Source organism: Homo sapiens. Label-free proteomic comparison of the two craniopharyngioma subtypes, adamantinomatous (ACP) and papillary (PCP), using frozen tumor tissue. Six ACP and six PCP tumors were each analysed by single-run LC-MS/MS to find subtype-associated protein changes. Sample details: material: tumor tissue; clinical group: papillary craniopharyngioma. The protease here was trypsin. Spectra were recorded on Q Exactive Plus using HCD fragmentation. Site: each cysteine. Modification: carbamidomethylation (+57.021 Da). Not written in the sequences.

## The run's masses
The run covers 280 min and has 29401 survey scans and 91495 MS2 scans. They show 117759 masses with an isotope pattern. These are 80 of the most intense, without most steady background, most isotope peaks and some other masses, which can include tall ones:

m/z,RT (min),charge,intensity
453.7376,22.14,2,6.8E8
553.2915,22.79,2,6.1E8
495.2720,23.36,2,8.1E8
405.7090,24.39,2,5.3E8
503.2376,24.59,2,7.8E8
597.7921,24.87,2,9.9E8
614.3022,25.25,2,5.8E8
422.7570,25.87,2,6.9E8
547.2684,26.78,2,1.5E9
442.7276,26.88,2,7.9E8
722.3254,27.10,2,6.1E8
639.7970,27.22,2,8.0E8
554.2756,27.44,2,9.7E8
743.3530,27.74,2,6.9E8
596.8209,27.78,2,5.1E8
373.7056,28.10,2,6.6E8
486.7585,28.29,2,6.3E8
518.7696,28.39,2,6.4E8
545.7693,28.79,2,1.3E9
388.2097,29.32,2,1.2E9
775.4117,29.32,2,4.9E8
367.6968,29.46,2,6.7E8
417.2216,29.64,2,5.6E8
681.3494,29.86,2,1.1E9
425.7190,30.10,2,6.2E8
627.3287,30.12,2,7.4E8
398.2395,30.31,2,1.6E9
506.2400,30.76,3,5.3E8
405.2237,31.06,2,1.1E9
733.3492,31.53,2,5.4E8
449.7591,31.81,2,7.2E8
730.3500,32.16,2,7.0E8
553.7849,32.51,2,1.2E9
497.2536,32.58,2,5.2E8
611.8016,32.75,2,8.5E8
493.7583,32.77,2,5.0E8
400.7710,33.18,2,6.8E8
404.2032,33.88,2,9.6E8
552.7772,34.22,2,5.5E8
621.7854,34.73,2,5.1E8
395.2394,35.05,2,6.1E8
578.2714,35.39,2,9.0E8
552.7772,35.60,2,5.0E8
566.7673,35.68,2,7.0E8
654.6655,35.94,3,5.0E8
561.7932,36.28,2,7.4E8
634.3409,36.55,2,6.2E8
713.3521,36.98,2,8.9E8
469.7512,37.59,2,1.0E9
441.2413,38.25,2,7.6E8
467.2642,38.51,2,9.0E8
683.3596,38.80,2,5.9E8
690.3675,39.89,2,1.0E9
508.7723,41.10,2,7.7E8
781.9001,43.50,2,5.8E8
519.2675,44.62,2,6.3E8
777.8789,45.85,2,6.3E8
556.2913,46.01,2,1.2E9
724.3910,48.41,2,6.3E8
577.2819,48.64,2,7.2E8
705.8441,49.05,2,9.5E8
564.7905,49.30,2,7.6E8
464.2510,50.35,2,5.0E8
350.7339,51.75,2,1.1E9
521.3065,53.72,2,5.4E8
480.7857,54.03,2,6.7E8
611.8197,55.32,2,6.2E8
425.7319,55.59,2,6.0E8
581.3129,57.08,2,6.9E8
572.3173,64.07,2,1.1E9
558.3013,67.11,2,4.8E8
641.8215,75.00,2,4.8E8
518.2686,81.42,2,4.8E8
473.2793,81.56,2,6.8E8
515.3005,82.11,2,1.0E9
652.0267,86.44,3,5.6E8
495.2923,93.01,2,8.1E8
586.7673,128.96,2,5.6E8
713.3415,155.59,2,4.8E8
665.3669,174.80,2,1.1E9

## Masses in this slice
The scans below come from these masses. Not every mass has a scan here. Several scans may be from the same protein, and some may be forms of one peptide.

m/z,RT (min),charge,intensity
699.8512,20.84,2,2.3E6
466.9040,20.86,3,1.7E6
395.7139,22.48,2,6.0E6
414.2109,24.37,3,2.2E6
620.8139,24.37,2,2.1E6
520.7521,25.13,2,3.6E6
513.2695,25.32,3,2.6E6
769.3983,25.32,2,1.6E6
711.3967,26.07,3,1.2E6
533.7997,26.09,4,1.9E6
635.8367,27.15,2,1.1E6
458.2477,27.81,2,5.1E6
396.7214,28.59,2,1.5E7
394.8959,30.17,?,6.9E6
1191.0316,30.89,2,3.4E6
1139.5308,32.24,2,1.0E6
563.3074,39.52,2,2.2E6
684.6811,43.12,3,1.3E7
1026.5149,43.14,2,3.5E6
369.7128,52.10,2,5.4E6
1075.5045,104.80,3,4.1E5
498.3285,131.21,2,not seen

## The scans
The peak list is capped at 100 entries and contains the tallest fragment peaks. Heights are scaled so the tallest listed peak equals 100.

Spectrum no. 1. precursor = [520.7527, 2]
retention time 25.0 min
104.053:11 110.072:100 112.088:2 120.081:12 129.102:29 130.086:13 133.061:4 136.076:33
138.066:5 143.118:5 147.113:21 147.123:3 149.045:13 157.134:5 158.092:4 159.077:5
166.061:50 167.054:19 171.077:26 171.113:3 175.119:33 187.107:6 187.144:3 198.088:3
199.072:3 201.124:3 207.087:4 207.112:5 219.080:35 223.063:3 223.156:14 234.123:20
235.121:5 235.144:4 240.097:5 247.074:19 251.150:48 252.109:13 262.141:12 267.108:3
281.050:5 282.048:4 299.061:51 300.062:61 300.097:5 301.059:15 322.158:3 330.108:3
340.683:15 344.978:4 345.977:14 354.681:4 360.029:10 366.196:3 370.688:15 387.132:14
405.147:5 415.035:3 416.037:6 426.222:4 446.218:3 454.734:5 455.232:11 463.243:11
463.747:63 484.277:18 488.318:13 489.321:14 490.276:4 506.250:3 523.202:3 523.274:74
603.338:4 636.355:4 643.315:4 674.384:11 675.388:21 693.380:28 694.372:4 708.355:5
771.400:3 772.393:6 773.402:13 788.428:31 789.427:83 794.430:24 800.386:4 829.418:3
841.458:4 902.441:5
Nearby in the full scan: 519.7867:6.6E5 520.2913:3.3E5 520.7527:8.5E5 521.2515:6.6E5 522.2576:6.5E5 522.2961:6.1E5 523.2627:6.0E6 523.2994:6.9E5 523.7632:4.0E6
Sequence: DMTGLPHNR (prob. 0.99)
Matched peaks:
immonium H 110.072
y(4) 523.274
a(2) 219.080
y(1) 175.119
y(6) 693.380
y(7) 794.430
b(2) 247.074
b(4)-H2O 387.132
y(4)^2 262.141
y(8)^2 463.243
immonium M 104.053
b(4) 405.147
y(5) 636.355
y(3) 426.222
y(1)-NH3 158.092
y(4)-NH3 506.250
b(3)-H2O 330.108
immonium R-NH3 112.088

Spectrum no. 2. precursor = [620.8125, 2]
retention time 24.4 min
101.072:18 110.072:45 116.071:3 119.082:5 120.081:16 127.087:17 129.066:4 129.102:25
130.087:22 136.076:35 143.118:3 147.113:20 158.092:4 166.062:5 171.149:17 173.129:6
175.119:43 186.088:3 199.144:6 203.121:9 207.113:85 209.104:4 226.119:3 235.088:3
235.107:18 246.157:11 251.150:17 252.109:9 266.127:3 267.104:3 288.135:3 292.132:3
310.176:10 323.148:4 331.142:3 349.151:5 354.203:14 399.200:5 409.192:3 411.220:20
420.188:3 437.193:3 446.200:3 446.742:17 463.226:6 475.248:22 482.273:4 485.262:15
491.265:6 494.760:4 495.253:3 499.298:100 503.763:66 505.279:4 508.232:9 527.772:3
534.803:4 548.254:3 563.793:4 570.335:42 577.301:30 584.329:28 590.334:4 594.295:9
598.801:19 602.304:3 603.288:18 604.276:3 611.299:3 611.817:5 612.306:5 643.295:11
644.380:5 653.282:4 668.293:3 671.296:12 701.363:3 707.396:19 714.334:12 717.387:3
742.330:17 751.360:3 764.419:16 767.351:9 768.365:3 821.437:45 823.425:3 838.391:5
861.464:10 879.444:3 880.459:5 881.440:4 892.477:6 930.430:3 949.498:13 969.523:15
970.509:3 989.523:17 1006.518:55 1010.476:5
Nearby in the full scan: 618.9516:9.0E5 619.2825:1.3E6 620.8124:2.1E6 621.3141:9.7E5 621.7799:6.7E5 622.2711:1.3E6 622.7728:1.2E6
Sequence: SFGGAGGHAPGVAR (prob. 0.99)
Matched peaks:
y(5) 499.298
a(2) 207.113
y(12)^2 503.763
y(12) 1006.518
y(9) 821.437
immonium H 110.072
y(1) 175.119
y(6) 570.335
y(13)^2 577.301
y(11)^2 475.248
y(9)^2 411.220
y(7) 707.396
b(2) 235.107
internal GA-CO 101.072
y(10)^2 446.742
b(9) 742.330
immonium F 120.081
y(8) 764.419
y(7)^2 354.203
y(11) 949.498
b(8) 671.296
a(9) 714.334
a(8) 643.295
y(2) 246.157
internal GGH 252.109
y(10) 892.477
precursor-NH3^2 612.306
b(4) 349.151
b(8)-H2O 653.282
y(5)-NH3 482.273
internal HA 209.104
internal GA 129.066
internal AGGH 323.148
y(1)-NH3 158.092
internal GHA 266.127
internal GGA 186.088
b(4)-H2O 331.142
b(5) 420.188
internal APG 226.119
b(3) 292.132
y(12)-NH3^2 495.253

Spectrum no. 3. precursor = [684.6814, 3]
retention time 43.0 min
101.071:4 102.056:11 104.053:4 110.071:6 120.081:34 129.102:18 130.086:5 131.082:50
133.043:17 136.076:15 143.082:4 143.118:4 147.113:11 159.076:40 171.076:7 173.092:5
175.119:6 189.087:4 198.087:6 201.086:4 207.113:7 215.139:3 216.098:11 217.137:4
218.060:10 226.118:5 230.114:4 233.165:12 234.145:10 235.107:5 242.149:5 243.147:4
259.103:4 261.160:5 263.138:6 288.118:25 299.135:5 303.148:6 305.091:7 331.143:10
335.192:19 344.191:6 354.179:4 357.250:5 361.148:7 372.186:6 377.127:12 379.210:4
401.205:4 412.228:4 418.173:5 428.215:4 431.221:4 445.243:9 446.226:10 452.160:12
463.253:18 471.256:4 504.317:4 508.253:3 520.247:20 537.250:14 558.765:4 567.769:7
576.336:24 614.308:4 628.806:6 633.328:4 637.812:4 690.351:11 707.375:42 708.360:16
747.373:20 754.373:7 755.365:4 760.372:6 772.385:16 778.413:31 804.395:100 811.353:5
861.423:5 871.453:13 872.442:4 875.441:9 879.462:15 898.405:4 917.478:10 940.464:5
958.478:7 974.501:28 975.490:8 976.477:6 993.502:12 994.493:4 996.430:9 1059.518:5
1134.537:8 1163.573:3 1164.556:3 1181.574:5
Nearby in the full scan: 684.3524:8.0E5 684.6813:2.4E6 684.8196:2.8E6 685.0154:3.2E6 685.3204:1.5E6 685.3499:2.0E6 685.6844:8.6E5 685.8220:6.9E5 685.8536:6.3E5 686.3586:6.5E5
Sequence: SAELNKEVSTNTAMIQTSK (prob. 0.99)
Matched peaks:
a(2) 131.082
y(6) 707.375
b(2) 159.076
y(7) 778.413
b(3) 288.118
y(5) 576.336
y(3) 335.192
y(1)-H2O 129.102
y(4) 463.253
b(7) 772.385
y(8) 879.462
b(8) 871.453
y(9) 993.502
internal TN 216.098
y(6)-NH3 690.351
immonium E 102.056
y(1) 147.113
y(2) 234.145
y(4)-NH3 446.226
y(4)-H2O 445.243
y(9)-H2O 975.490
internal ST-H2O 171.076
b(9) 958.478
b(7)-H2O 754.373
y(9)-NH3 976.477
b(12)-H2O^2 628.806
internal TN-H2O 198.087
internal NKE 372.186
internal IQ 242.149
y(11) 1181.574
internal NTAM 418.173
y(1)-NH3 130.086
b(9)-H2O 940.464
internal TA 173.092
b(4) 401.205
immonium M 104.053
immonium Q 101.071
b(12)^2 637.812
internal ST 189.087
b(7)-NH3 755.365
internal AE 201.086
internal NKEV 471.256
internal NKE-H2O 354.179
internal QT 230.114
internal NK 243.147
internal AELN 428.215
y(11)-NH3 1164.556
y(11)-H2O 1163.573

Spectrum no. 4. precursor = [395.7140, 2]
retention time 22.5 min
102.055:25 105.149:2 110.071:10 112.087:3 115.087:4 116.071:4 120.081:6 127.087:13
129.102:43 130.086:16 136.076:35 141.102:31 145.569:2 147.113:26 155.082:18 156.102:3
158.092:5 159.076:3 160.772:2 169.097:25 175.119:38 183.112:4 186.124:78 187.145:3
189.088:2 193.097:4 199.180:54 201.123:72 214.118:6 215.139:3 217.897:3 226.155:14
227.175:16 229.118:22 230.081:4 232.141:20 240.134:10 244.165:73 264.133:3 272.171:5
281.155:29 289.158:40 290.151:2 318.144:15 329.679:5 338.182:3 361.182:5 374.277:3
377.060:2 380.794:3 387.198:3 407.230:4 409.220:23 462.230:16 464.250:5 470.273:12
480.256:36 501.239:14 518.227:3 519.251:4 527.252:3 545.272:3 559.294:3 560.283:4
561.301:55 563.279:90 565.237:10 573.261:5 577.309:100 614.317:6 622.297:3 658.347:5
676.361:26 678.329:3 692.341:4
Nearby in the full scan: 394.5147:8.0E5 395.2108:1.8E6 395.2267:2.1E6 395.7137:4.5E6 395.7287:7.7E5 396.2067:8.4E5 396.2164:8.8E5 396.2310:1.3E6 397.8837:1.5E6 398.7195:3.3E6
Sequence: NVPAAYR (prob. 0.80)
Matched peaks:
y(5) 577.309
a(2) 186.124
y(5)^2 289.158
y(1) 175.119
y(4) 480.256
immonium Y 136.076
y(3) 409.220
internal PAA 240.134
b(2) 214.118
y(1)-NH3 158.092
y(5)-NH3 560.283
precursor-NH3^2 387.198
y(2) 338.182
immonium R-NH3 112.087

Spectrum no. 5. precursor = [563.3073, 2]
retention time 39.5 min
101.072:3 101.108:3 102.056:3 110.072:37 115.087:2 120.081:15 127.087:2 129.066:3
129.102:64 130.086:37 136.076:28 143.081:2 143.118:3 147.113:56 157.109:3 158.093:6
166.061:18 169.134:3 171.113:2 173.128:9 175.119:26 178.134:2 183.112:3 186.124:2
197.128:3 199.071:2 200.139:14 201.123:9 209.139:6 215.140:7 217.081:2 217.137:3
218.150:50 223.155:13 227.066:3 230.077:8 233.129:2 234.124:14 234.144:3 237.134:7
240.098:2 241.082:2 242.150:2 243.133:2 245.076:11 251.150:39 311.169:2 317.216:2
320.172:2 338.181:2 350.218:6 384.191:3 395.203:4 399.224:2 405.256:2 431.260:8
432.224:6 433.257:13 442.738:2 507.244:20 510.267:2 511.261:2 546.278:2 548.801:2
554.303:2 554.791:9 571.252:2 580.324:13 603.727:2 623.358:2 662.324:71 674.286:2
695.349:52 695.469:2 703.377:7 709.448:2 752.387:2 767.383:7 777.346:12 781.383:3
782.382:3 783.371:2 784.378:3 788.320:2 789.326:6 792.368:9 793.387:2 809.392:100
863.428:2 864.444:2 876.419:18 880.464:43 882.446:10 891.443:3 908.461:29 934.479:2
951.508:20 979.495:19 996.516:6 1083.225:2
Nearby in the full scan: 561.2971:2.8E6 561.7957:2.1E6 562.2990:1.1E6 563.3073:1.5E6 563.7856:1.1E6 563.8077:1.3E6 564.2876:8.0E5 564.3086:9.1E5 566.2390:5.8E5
Sequence: RYIFDNVAK (prob. 0.99)
Matched peaks:
b(6) 809.392
y(1)-H2O 129.102
y(1) 147.113
b(5) 695.349
y(2) 218.150
a(7) 880.464
y(1)-NH3 130.086
b(7) 908.461
immonium Y 136.076
a(8) 951.508
b(8) 979.495
immonium F 120.081
y(2)-H2O 200.139
b(3) 433.257
b(4) 580.324
y(2)-NH3 201.123
b(6)-NH3 792.368
precursor-NH3^2 554.791
y(4) 431.260
internal DN 230.077
b(7)-NH3 891.443
immonium K 101.108
internal VA-CO 143.118
y(3) 317.216
precursor-H2O^2 554.303
y(6)-H2O^2 338.181
b(2) 320.172
a(3) 405.256
internal VA 171.113
Probable co-eluting peptide: LHVDPENFR, charge 2, m/z 563.79; its peaks: y(1) 175.119, b(2) 251.150, b(3) 350.218, y(5) 662.324, y(6) 777.346, y(7) 876.419

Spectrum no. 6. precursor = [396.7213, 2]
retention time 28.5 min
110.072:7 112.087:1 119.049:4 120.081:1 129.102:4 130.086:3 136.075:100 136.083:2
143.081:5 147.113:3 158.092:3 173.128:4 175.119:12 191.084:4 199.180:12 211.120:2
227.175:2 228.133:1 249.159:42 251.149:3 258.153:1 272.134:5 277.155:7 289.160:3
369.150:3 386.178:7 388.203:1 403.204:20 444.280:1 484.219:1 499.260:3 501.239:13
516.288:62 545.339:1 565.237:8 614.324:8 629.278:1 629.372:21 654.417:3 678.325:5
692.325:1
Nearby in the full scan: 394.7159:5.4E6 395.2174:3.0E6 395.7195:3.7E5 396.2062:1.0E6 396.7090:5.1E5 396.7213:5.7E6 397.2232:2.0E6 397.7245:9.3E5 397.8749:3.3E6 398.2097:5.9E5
Sequence: LYLGGNR (prob. 0.60)
Matched peaks:
immonium Y 136.075
y(5) 516.288
a(2) 249.159
y(4) 403.204
y(1) 175.119
y(4)-NH3 386.178
b(2) 277.155
y(2)-NH3 272.134
y(5)-NH3 499.260
y(1)-NH3 158.092
y(2) 289.160
immonium R-NH3 112.087
internal LGG 228.133

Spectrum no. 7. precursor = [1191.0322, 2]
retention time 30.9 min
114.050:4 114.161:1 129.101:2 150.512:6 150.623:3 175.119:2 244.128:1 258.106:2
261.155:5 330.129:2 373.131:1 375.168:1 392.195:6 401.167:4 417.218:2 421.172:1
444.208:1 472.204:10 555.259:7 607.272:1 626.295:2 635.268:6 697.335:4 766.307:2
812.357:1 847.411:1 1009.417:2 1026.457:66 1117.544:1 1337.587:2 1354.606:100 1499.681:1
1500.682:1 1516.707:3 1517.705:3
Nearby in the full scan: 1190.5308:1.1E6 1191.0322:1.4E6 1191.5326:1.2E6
Sequence: KDSHSSSERFLEQSHSSM[Oxidation]ER isolated at M+1 (prob. 0.30)
Matched peaks:
b(5) 555.259
y(1) 175.119
b(2) 244.128

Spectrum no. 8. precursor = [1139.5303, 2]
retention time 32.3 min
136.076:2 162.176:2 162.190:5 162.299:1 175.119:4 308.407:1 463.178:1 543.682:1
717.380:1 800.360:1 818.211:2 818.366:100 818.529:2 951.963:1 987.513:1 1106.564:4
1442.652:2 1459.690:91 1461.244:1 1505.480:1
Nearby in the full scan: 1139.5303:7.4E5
Sequence: none found

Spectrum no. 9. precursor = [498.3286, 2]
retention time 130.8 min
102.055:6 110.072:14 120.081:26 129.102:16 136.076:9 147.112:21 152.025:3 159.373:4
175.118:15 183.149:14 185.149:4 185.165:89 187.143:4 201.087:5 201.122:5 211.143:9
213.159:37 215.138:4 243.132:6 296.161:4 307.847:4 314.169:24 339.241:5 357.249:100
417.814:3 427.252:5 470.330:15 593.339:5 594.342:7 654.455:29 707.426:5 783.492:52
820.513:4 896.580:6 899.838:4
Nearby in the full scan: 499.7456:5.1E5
Sequence: VLEALLPLK (prob. 0.99)
Matched peaks:
y(3) 357.249
a(2) 185.165
y(7) 783.492
b(2) 213.159
y(6) 654.455
internal LEA 314.169
y(1) 147.112
y(1)-H2O 129.102
y(4) 470.330
internal LP-CO 183.149
internal LP 211.143
y(8) 896.580
immonium E 102.055
internal LE 243.132
internal EA 201.087
internal LEAL 427.252
y(3)-H2O 339.241
internal LEA-H2O 296.161
internal LE-CO 215.138

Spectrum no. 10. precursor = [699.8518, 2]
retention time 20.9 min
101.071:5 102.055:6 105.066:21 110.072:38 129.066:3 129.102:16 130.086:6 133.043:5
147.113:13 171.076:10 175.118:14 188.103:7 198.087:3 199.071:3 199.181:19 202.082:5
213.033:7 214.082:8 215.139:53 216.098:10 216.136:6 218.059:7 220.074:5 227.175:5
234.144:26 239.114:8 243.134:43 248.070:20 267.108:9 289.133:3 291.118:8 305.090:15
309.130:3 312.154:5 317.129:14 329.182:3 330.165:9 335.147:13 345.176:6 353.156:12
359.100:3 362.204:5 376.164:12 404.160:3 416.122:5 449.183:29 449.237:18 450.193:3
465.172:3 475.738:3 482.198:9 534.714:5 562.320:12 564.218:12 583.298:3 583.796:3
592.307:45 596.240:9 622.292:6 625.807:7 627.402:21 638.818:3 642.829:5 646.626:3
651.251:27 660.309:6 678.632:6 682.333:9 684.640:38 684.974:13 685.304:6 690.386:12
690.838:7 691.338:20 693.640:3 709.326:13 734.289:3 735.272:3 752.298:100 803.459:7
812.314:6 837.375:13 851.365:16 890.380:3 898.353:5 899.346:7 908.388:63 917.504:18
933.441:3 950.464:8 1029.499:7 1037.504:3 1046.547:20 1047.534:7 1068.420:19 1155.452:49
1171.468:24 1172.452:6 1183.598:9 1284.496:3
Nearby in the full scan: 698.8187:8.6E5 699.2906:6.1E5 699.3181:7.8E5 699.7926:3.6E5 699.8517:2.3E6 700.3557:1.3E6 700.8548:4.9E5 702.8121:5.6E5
Sequence: NTHENIQLSQSK (prob. 0.99)
Matched peaks:
y(10)^2 592.307
immonium H 110.072
y(2) 234.144
y(9) 1046.547
precursor-NH3^2 691.338
y(8) 917.504
y(4) 449.237
y(1)-H2O 129.102
y(1) 147.113
b(7) 837.375
b(3)-H2O 335.147
b(6) 709.326
y(5) 562.320
b(3) 353.156
y(6) 690.386
b(2) 216.098
y(10) 1183.598
b(5) 596.240
b(4) 482.198
b(8) 950.464
precursor-H2O^2 690.838
a(2) 188.103
y(7) 803.459
y(1)-NH3 130.086
y(3)-NH3 345.176
immonium E 102.055
y(2)-H2O 216.136
y(11)^2 642.829
immonium Q 101.071
y(3) 362.204
b(2)-NH3 199.071
b(8)^2 475.738
y(10)-NH3^2 583.796
y(10)-H2O^2 583.298
b(8)-NH3 933.441
b(9) 1037.504
b(4)-NH3 465.172
b(2)-H2O 198.087
internal QLS 329.182
Probable co-eluting peptide: LESCGVTSDNCR, charge 2, m/z 699.29; its peaks: y(1) 175.118, b(2) 243.134, b(3) 330.165, y(4) 564.218, y(5) 651.251, y(6) 752.298, y(7) 851.365, y(8) 908.388, y(9) 1068.420, y(10) 1155.452, y(11) 1284.496

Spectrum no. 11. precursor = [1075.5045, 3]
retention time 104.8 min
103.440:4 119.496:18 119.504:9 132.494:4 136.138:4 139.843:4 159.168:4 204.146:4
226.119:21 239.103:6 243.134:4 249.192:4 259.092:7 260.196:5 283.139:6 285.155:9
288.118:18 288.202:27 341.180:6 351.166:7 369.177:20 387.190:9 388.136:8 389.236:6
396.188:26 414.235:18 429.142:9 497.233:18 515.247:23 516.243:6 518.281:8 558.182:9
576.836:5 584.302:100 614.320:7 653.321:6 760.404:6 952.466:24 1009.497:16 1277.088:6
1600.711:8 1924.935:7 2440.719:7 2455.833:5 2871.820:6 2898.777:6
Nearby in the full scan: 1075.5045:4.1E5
Sequence: EEEEEEEEEQLNQTLAEM[Oxidation]KAQEVAELK isolated at M+3 (prob. 0.50)
Matched peaks:
b(3) 388.136
b(2) 259.092
y(3) 389.236
y(2) 260.196

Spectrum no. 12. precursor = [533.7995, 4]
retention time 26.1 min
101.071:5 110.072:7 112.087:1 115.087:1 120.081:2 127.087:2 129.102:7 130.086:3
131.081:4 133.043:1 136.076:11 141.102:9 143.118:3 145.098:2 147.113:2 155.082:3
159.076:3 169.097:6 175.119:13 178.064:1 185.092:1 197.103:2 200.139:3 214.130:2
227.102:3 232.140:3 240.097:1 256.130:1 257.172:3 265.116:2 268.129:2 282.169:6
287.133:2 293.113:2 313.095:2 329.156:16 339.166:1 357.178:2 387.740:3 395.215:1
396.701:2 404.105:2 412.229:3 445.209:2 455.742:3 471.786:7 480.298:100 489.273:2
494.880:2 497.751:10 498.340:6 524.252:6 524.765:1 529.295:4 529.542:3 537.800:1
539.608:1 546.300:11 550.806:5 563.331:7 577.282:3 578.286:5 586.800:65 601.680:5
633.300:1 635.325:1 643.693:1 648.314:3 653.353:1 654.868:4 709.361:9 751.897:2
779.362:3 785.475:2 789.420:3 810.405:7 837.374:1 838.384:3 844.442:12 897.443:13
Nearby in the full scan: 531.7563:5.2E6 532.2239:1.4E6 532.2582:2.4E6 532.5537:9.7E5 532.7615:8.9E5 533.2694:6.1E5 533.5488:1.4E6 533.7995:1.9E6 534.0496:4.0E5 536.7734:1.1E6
Sequence: GRDPGALRPHDPAHRPLLR isolated at M+1 (prob. 0.90)
Matched peaks:
y(8)^2 480.298
b(11)^2 586.800
b(3) 329.156
y(1) 175.119
internal PA-CO 141.102
y(8)-NH3^2 471.786
immonium H 110.072
internal PA 169.097
y(4) 498.340
y(16)^3 601.680
b(11)-NH3^2 578.286
y(11)^2 654.868
b(8)^2 412.229
y(6)-NH3^2 387.740
internal PG 155.082
b(2)-NH3 197.103
internal PG-CO 127.087
b(2) 214.130
immonium R-NH3 112.087
b(12)^2 635.325

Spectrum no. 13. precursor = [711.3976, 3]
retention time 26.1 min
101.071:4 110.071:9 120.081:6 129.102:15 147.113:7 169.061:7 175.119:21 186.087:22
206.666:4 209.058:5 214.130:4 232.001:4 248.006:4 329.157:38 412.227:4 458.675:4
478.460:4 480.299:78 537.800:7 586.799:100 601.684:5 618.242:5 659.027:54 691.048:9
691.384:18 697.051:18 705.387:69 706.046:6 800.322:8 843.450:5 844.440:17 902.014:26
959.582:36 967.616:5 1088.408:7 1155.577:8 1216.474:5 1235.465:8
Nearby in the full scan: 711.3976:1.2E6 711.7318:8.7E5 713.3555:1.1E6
Sequence: GRDPGALRPHDPAHRPLLR isolated at M+1 (prob. 0.90)
Matched peaks:
b(11)^2 586.799
y(8)^2 480.299
precursor-NH3^3 705.387
b(3) 329.157
y(8) 959.582
y(16)^2 902.014
y(1) 175.119
immonium H 110.071
y(16)^3 601.684
b(8)^2 412.227
b(2) 214.130

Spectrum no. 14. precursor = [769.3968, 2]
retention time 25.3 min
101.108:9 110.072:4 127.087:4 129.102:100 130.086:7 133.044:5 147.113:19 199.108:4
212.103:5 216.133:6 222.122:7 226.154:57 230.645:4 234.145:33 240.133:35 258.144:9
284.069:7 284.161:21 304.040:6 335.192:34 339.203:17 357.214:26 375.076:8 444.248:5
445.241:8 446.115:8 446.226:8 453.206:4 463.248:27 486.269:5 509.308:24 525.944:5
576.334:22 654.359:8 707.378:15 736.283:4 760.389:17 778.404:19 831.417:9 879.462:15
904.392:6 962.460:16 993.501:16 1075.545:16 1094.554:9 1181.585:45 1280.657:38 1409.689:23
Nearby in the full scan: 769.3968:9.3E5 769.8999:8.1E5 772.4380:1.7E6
Compared with scan 3, the neutral mass is about 514.24 Da lighter. Shared peaks include scan 3's y(3), y(4), y(5), y(6), y(7), y(8), y(9) and y(11). Moved by the same mass: scan 3's b(7) to 258.144 (b(2) here), b(8) to 357.214 (b(3) here).
Sequence: KEVSTNTAMIQTSK (prob. 0.99)
Matched peaks:
y(1)-H2O 129.102
y(11) 1181.585
y(12) 1280.657
b(2)-H2O 240.133
y(3) 335.192
y(2) 234.145
y(4) 463.248
b(3) 357.214
y(13) 1409.689
y(5) 576.334
y(1) 147.113
y(7) 778.404
b(3)-H2O 339.203
b(7) 760.389
b(9) 962.460
b(10) 1075.545
y(9) 993.501
y(6) 707.378
y(8) 879.462
y(10) 1094.554
b(2) 258.144
a(1) 101.108
b(8) 831.417
y(4)-NH3 446.226
y(4)-H2O 445.241
y(1)-NH3 130.086
y(2)-H2O 216.133
b(4) 444.248

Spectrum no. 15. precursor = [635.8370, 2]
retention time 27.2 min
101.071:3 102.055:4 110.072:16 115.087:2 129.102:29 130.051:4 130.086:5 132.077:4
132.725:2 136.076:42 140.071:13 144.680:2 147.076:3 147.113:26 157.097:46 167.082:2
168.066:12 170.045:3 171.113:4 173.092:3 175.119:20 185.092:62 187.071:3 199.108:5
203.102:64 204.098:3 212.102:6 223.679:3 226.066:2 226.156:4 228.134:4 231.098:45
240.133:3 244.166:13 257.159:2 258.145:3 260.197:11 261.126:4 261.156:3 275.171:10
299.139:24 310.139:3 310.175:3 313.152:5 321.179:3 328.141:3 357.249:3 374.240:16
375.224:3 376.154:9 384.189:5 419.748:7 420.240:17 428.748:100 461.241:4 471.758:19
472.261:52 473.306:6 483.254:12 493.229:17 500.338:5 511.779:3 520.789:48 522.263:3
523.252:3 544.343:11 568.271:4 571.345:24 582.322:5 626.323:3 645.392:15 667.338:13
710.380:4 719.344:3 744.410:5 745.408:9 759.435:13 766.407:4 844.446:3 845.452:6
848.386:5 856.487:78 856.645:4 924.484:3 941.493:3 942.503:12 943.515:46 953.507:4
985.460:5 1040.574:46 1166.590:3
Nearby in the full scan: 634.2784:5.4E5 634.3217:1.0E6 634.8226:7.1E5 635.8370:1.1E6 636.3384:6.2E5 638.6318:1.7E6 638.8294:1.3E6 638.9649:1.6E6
Sequence: TEPSPNTAVVQK (prob. 0.99)
Matched peaks:
y(8)^2 428.748
y(8) 856.487
a(2) 203.102
internal PS 185.092
y(9)^2 472.261
y(10)^2 520.789
y(9) 943.515
internal PS-CO 157.097
y(10) 1040.574
b(2) 231.098
y(1)-H2O 129.102
y(1) 147.113
y(3) 374.240
y(6) 645.392
y(7) 759.435
internal PNTAV 483.254
y(5) 544.343
y(2) 275.171
y(4) 473.306
internal PN 212.102
y(1)-NH3 130.086
internal PNT 313.152
internal PNTAVV 582.322
internal PNTA 384.189
immonium E 102.055
internal VQ 228.134
internal AV 171.113
internal PSPNTA 568.271
y(2)-NH3 258.145
y(10)-H2O^2 511.779
immonium Q 101.071
b(3)-H2O 310.139
internal TA 173.092
y(2)-H2O 257.159
internal PS-H2O 167.082

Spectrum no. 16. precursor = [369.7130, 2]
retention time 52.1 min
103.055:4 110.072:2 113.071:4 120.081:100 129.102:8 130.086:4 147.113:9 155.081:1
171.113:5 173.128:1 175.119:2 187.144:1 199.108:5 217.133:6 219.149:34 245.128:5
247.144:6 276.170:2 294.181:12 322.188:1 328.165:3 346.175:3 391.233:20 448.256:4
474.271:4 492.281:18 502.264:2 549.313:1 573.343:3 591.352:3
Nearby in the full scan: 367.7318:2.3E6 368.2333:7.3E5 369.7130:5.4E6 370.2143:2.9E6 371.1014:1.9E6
Sequence: FVGLGVF (prob. 0.95)
Matched peaks:
immonium F 120.081
a(2) 219.149
y(5) 492.281
b(2) 247.144
internal GL 171.113
b(5) 474.271
y(6) 591.352
b(6) 573.343
a(3) 276.170

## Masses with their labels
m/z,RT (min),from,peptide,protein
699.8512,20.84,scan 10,NTHENIQLSQSK,MBOAT2
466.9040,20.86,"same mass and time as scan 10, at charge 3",NTHENIQLSQSK,MBOAT2
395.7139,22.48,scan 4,NVPAAYR (uncertain),"M6PR, if the peptide is right"
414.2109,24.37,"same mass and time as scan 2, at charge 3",SFGGAGGHAPGVAR,HNRNPM
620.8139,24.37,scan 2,SFGGAGGHAPGVAR,HNRNPM
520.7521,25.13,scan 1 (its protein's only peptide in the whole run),DMTGLPHNR,AGFG1 (rests on one peptide)
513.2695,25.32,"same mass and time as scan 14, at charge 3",KEVSTNTAMIQTSK,KRT13 (or a close relative)
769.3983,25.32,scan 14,KEVSTNTAMIQTSK,KRT13 (or a close relative)
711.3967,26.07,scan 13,GRDPGALRPHDPAHRPLLR isolated at M+1,FAM20C
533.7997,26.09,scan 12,GRDPGALRPHDPAHRPLLR isolated at M+1,FAM20C
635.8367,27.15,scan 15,TEPSPNTAVVQK,MBOAT2
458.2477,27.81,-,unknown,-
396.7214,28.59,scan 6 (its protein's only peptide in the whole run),LYLGGNR (uncertain),"LRRC10B, if the peptide is right (rests on one peptide)"
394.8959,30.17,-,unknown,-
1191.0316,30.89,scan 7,KDSHSSSERFLEQSHSSM[Oxidation]ER isolated at M+1 (only a guess),-
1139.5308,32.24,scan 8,unknown,-
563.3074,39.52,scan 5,RYIFDNVAK,RCN1
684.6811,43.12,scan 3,SAELNKEVSTNTAMIQTSK,KRT13 (or a close relative)
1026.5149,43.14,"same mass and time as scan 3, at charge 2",SAELNKEVSTNTAMIQTSK,KRT13 (or a close relative)
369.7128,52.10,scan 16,FVGLGVF,LMAN2L
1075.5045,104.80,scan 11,EEEEEEEEEQLNQTLAEM[Oxidation]KAQEVAELK isolated at M+3 (uncertain),"FTSJ3, if the peptide is right"
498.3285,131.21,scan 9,VLEALLPLK,FASN

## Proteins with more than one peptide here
- Scans 3 and 14: 2 peptides of Keratin, type I cytoskeletal 13 (KRT13, P13646). These scans cover residues 300-318 of its 458 residues.
- Scans 10 and 15: 2 peptides of Membrane-bound glycerophospholipid O-acyltransferase 2 (MBOAT2, Q6ZWT7). These scans cover residues 225-236 and 473-484 of its 520 residues.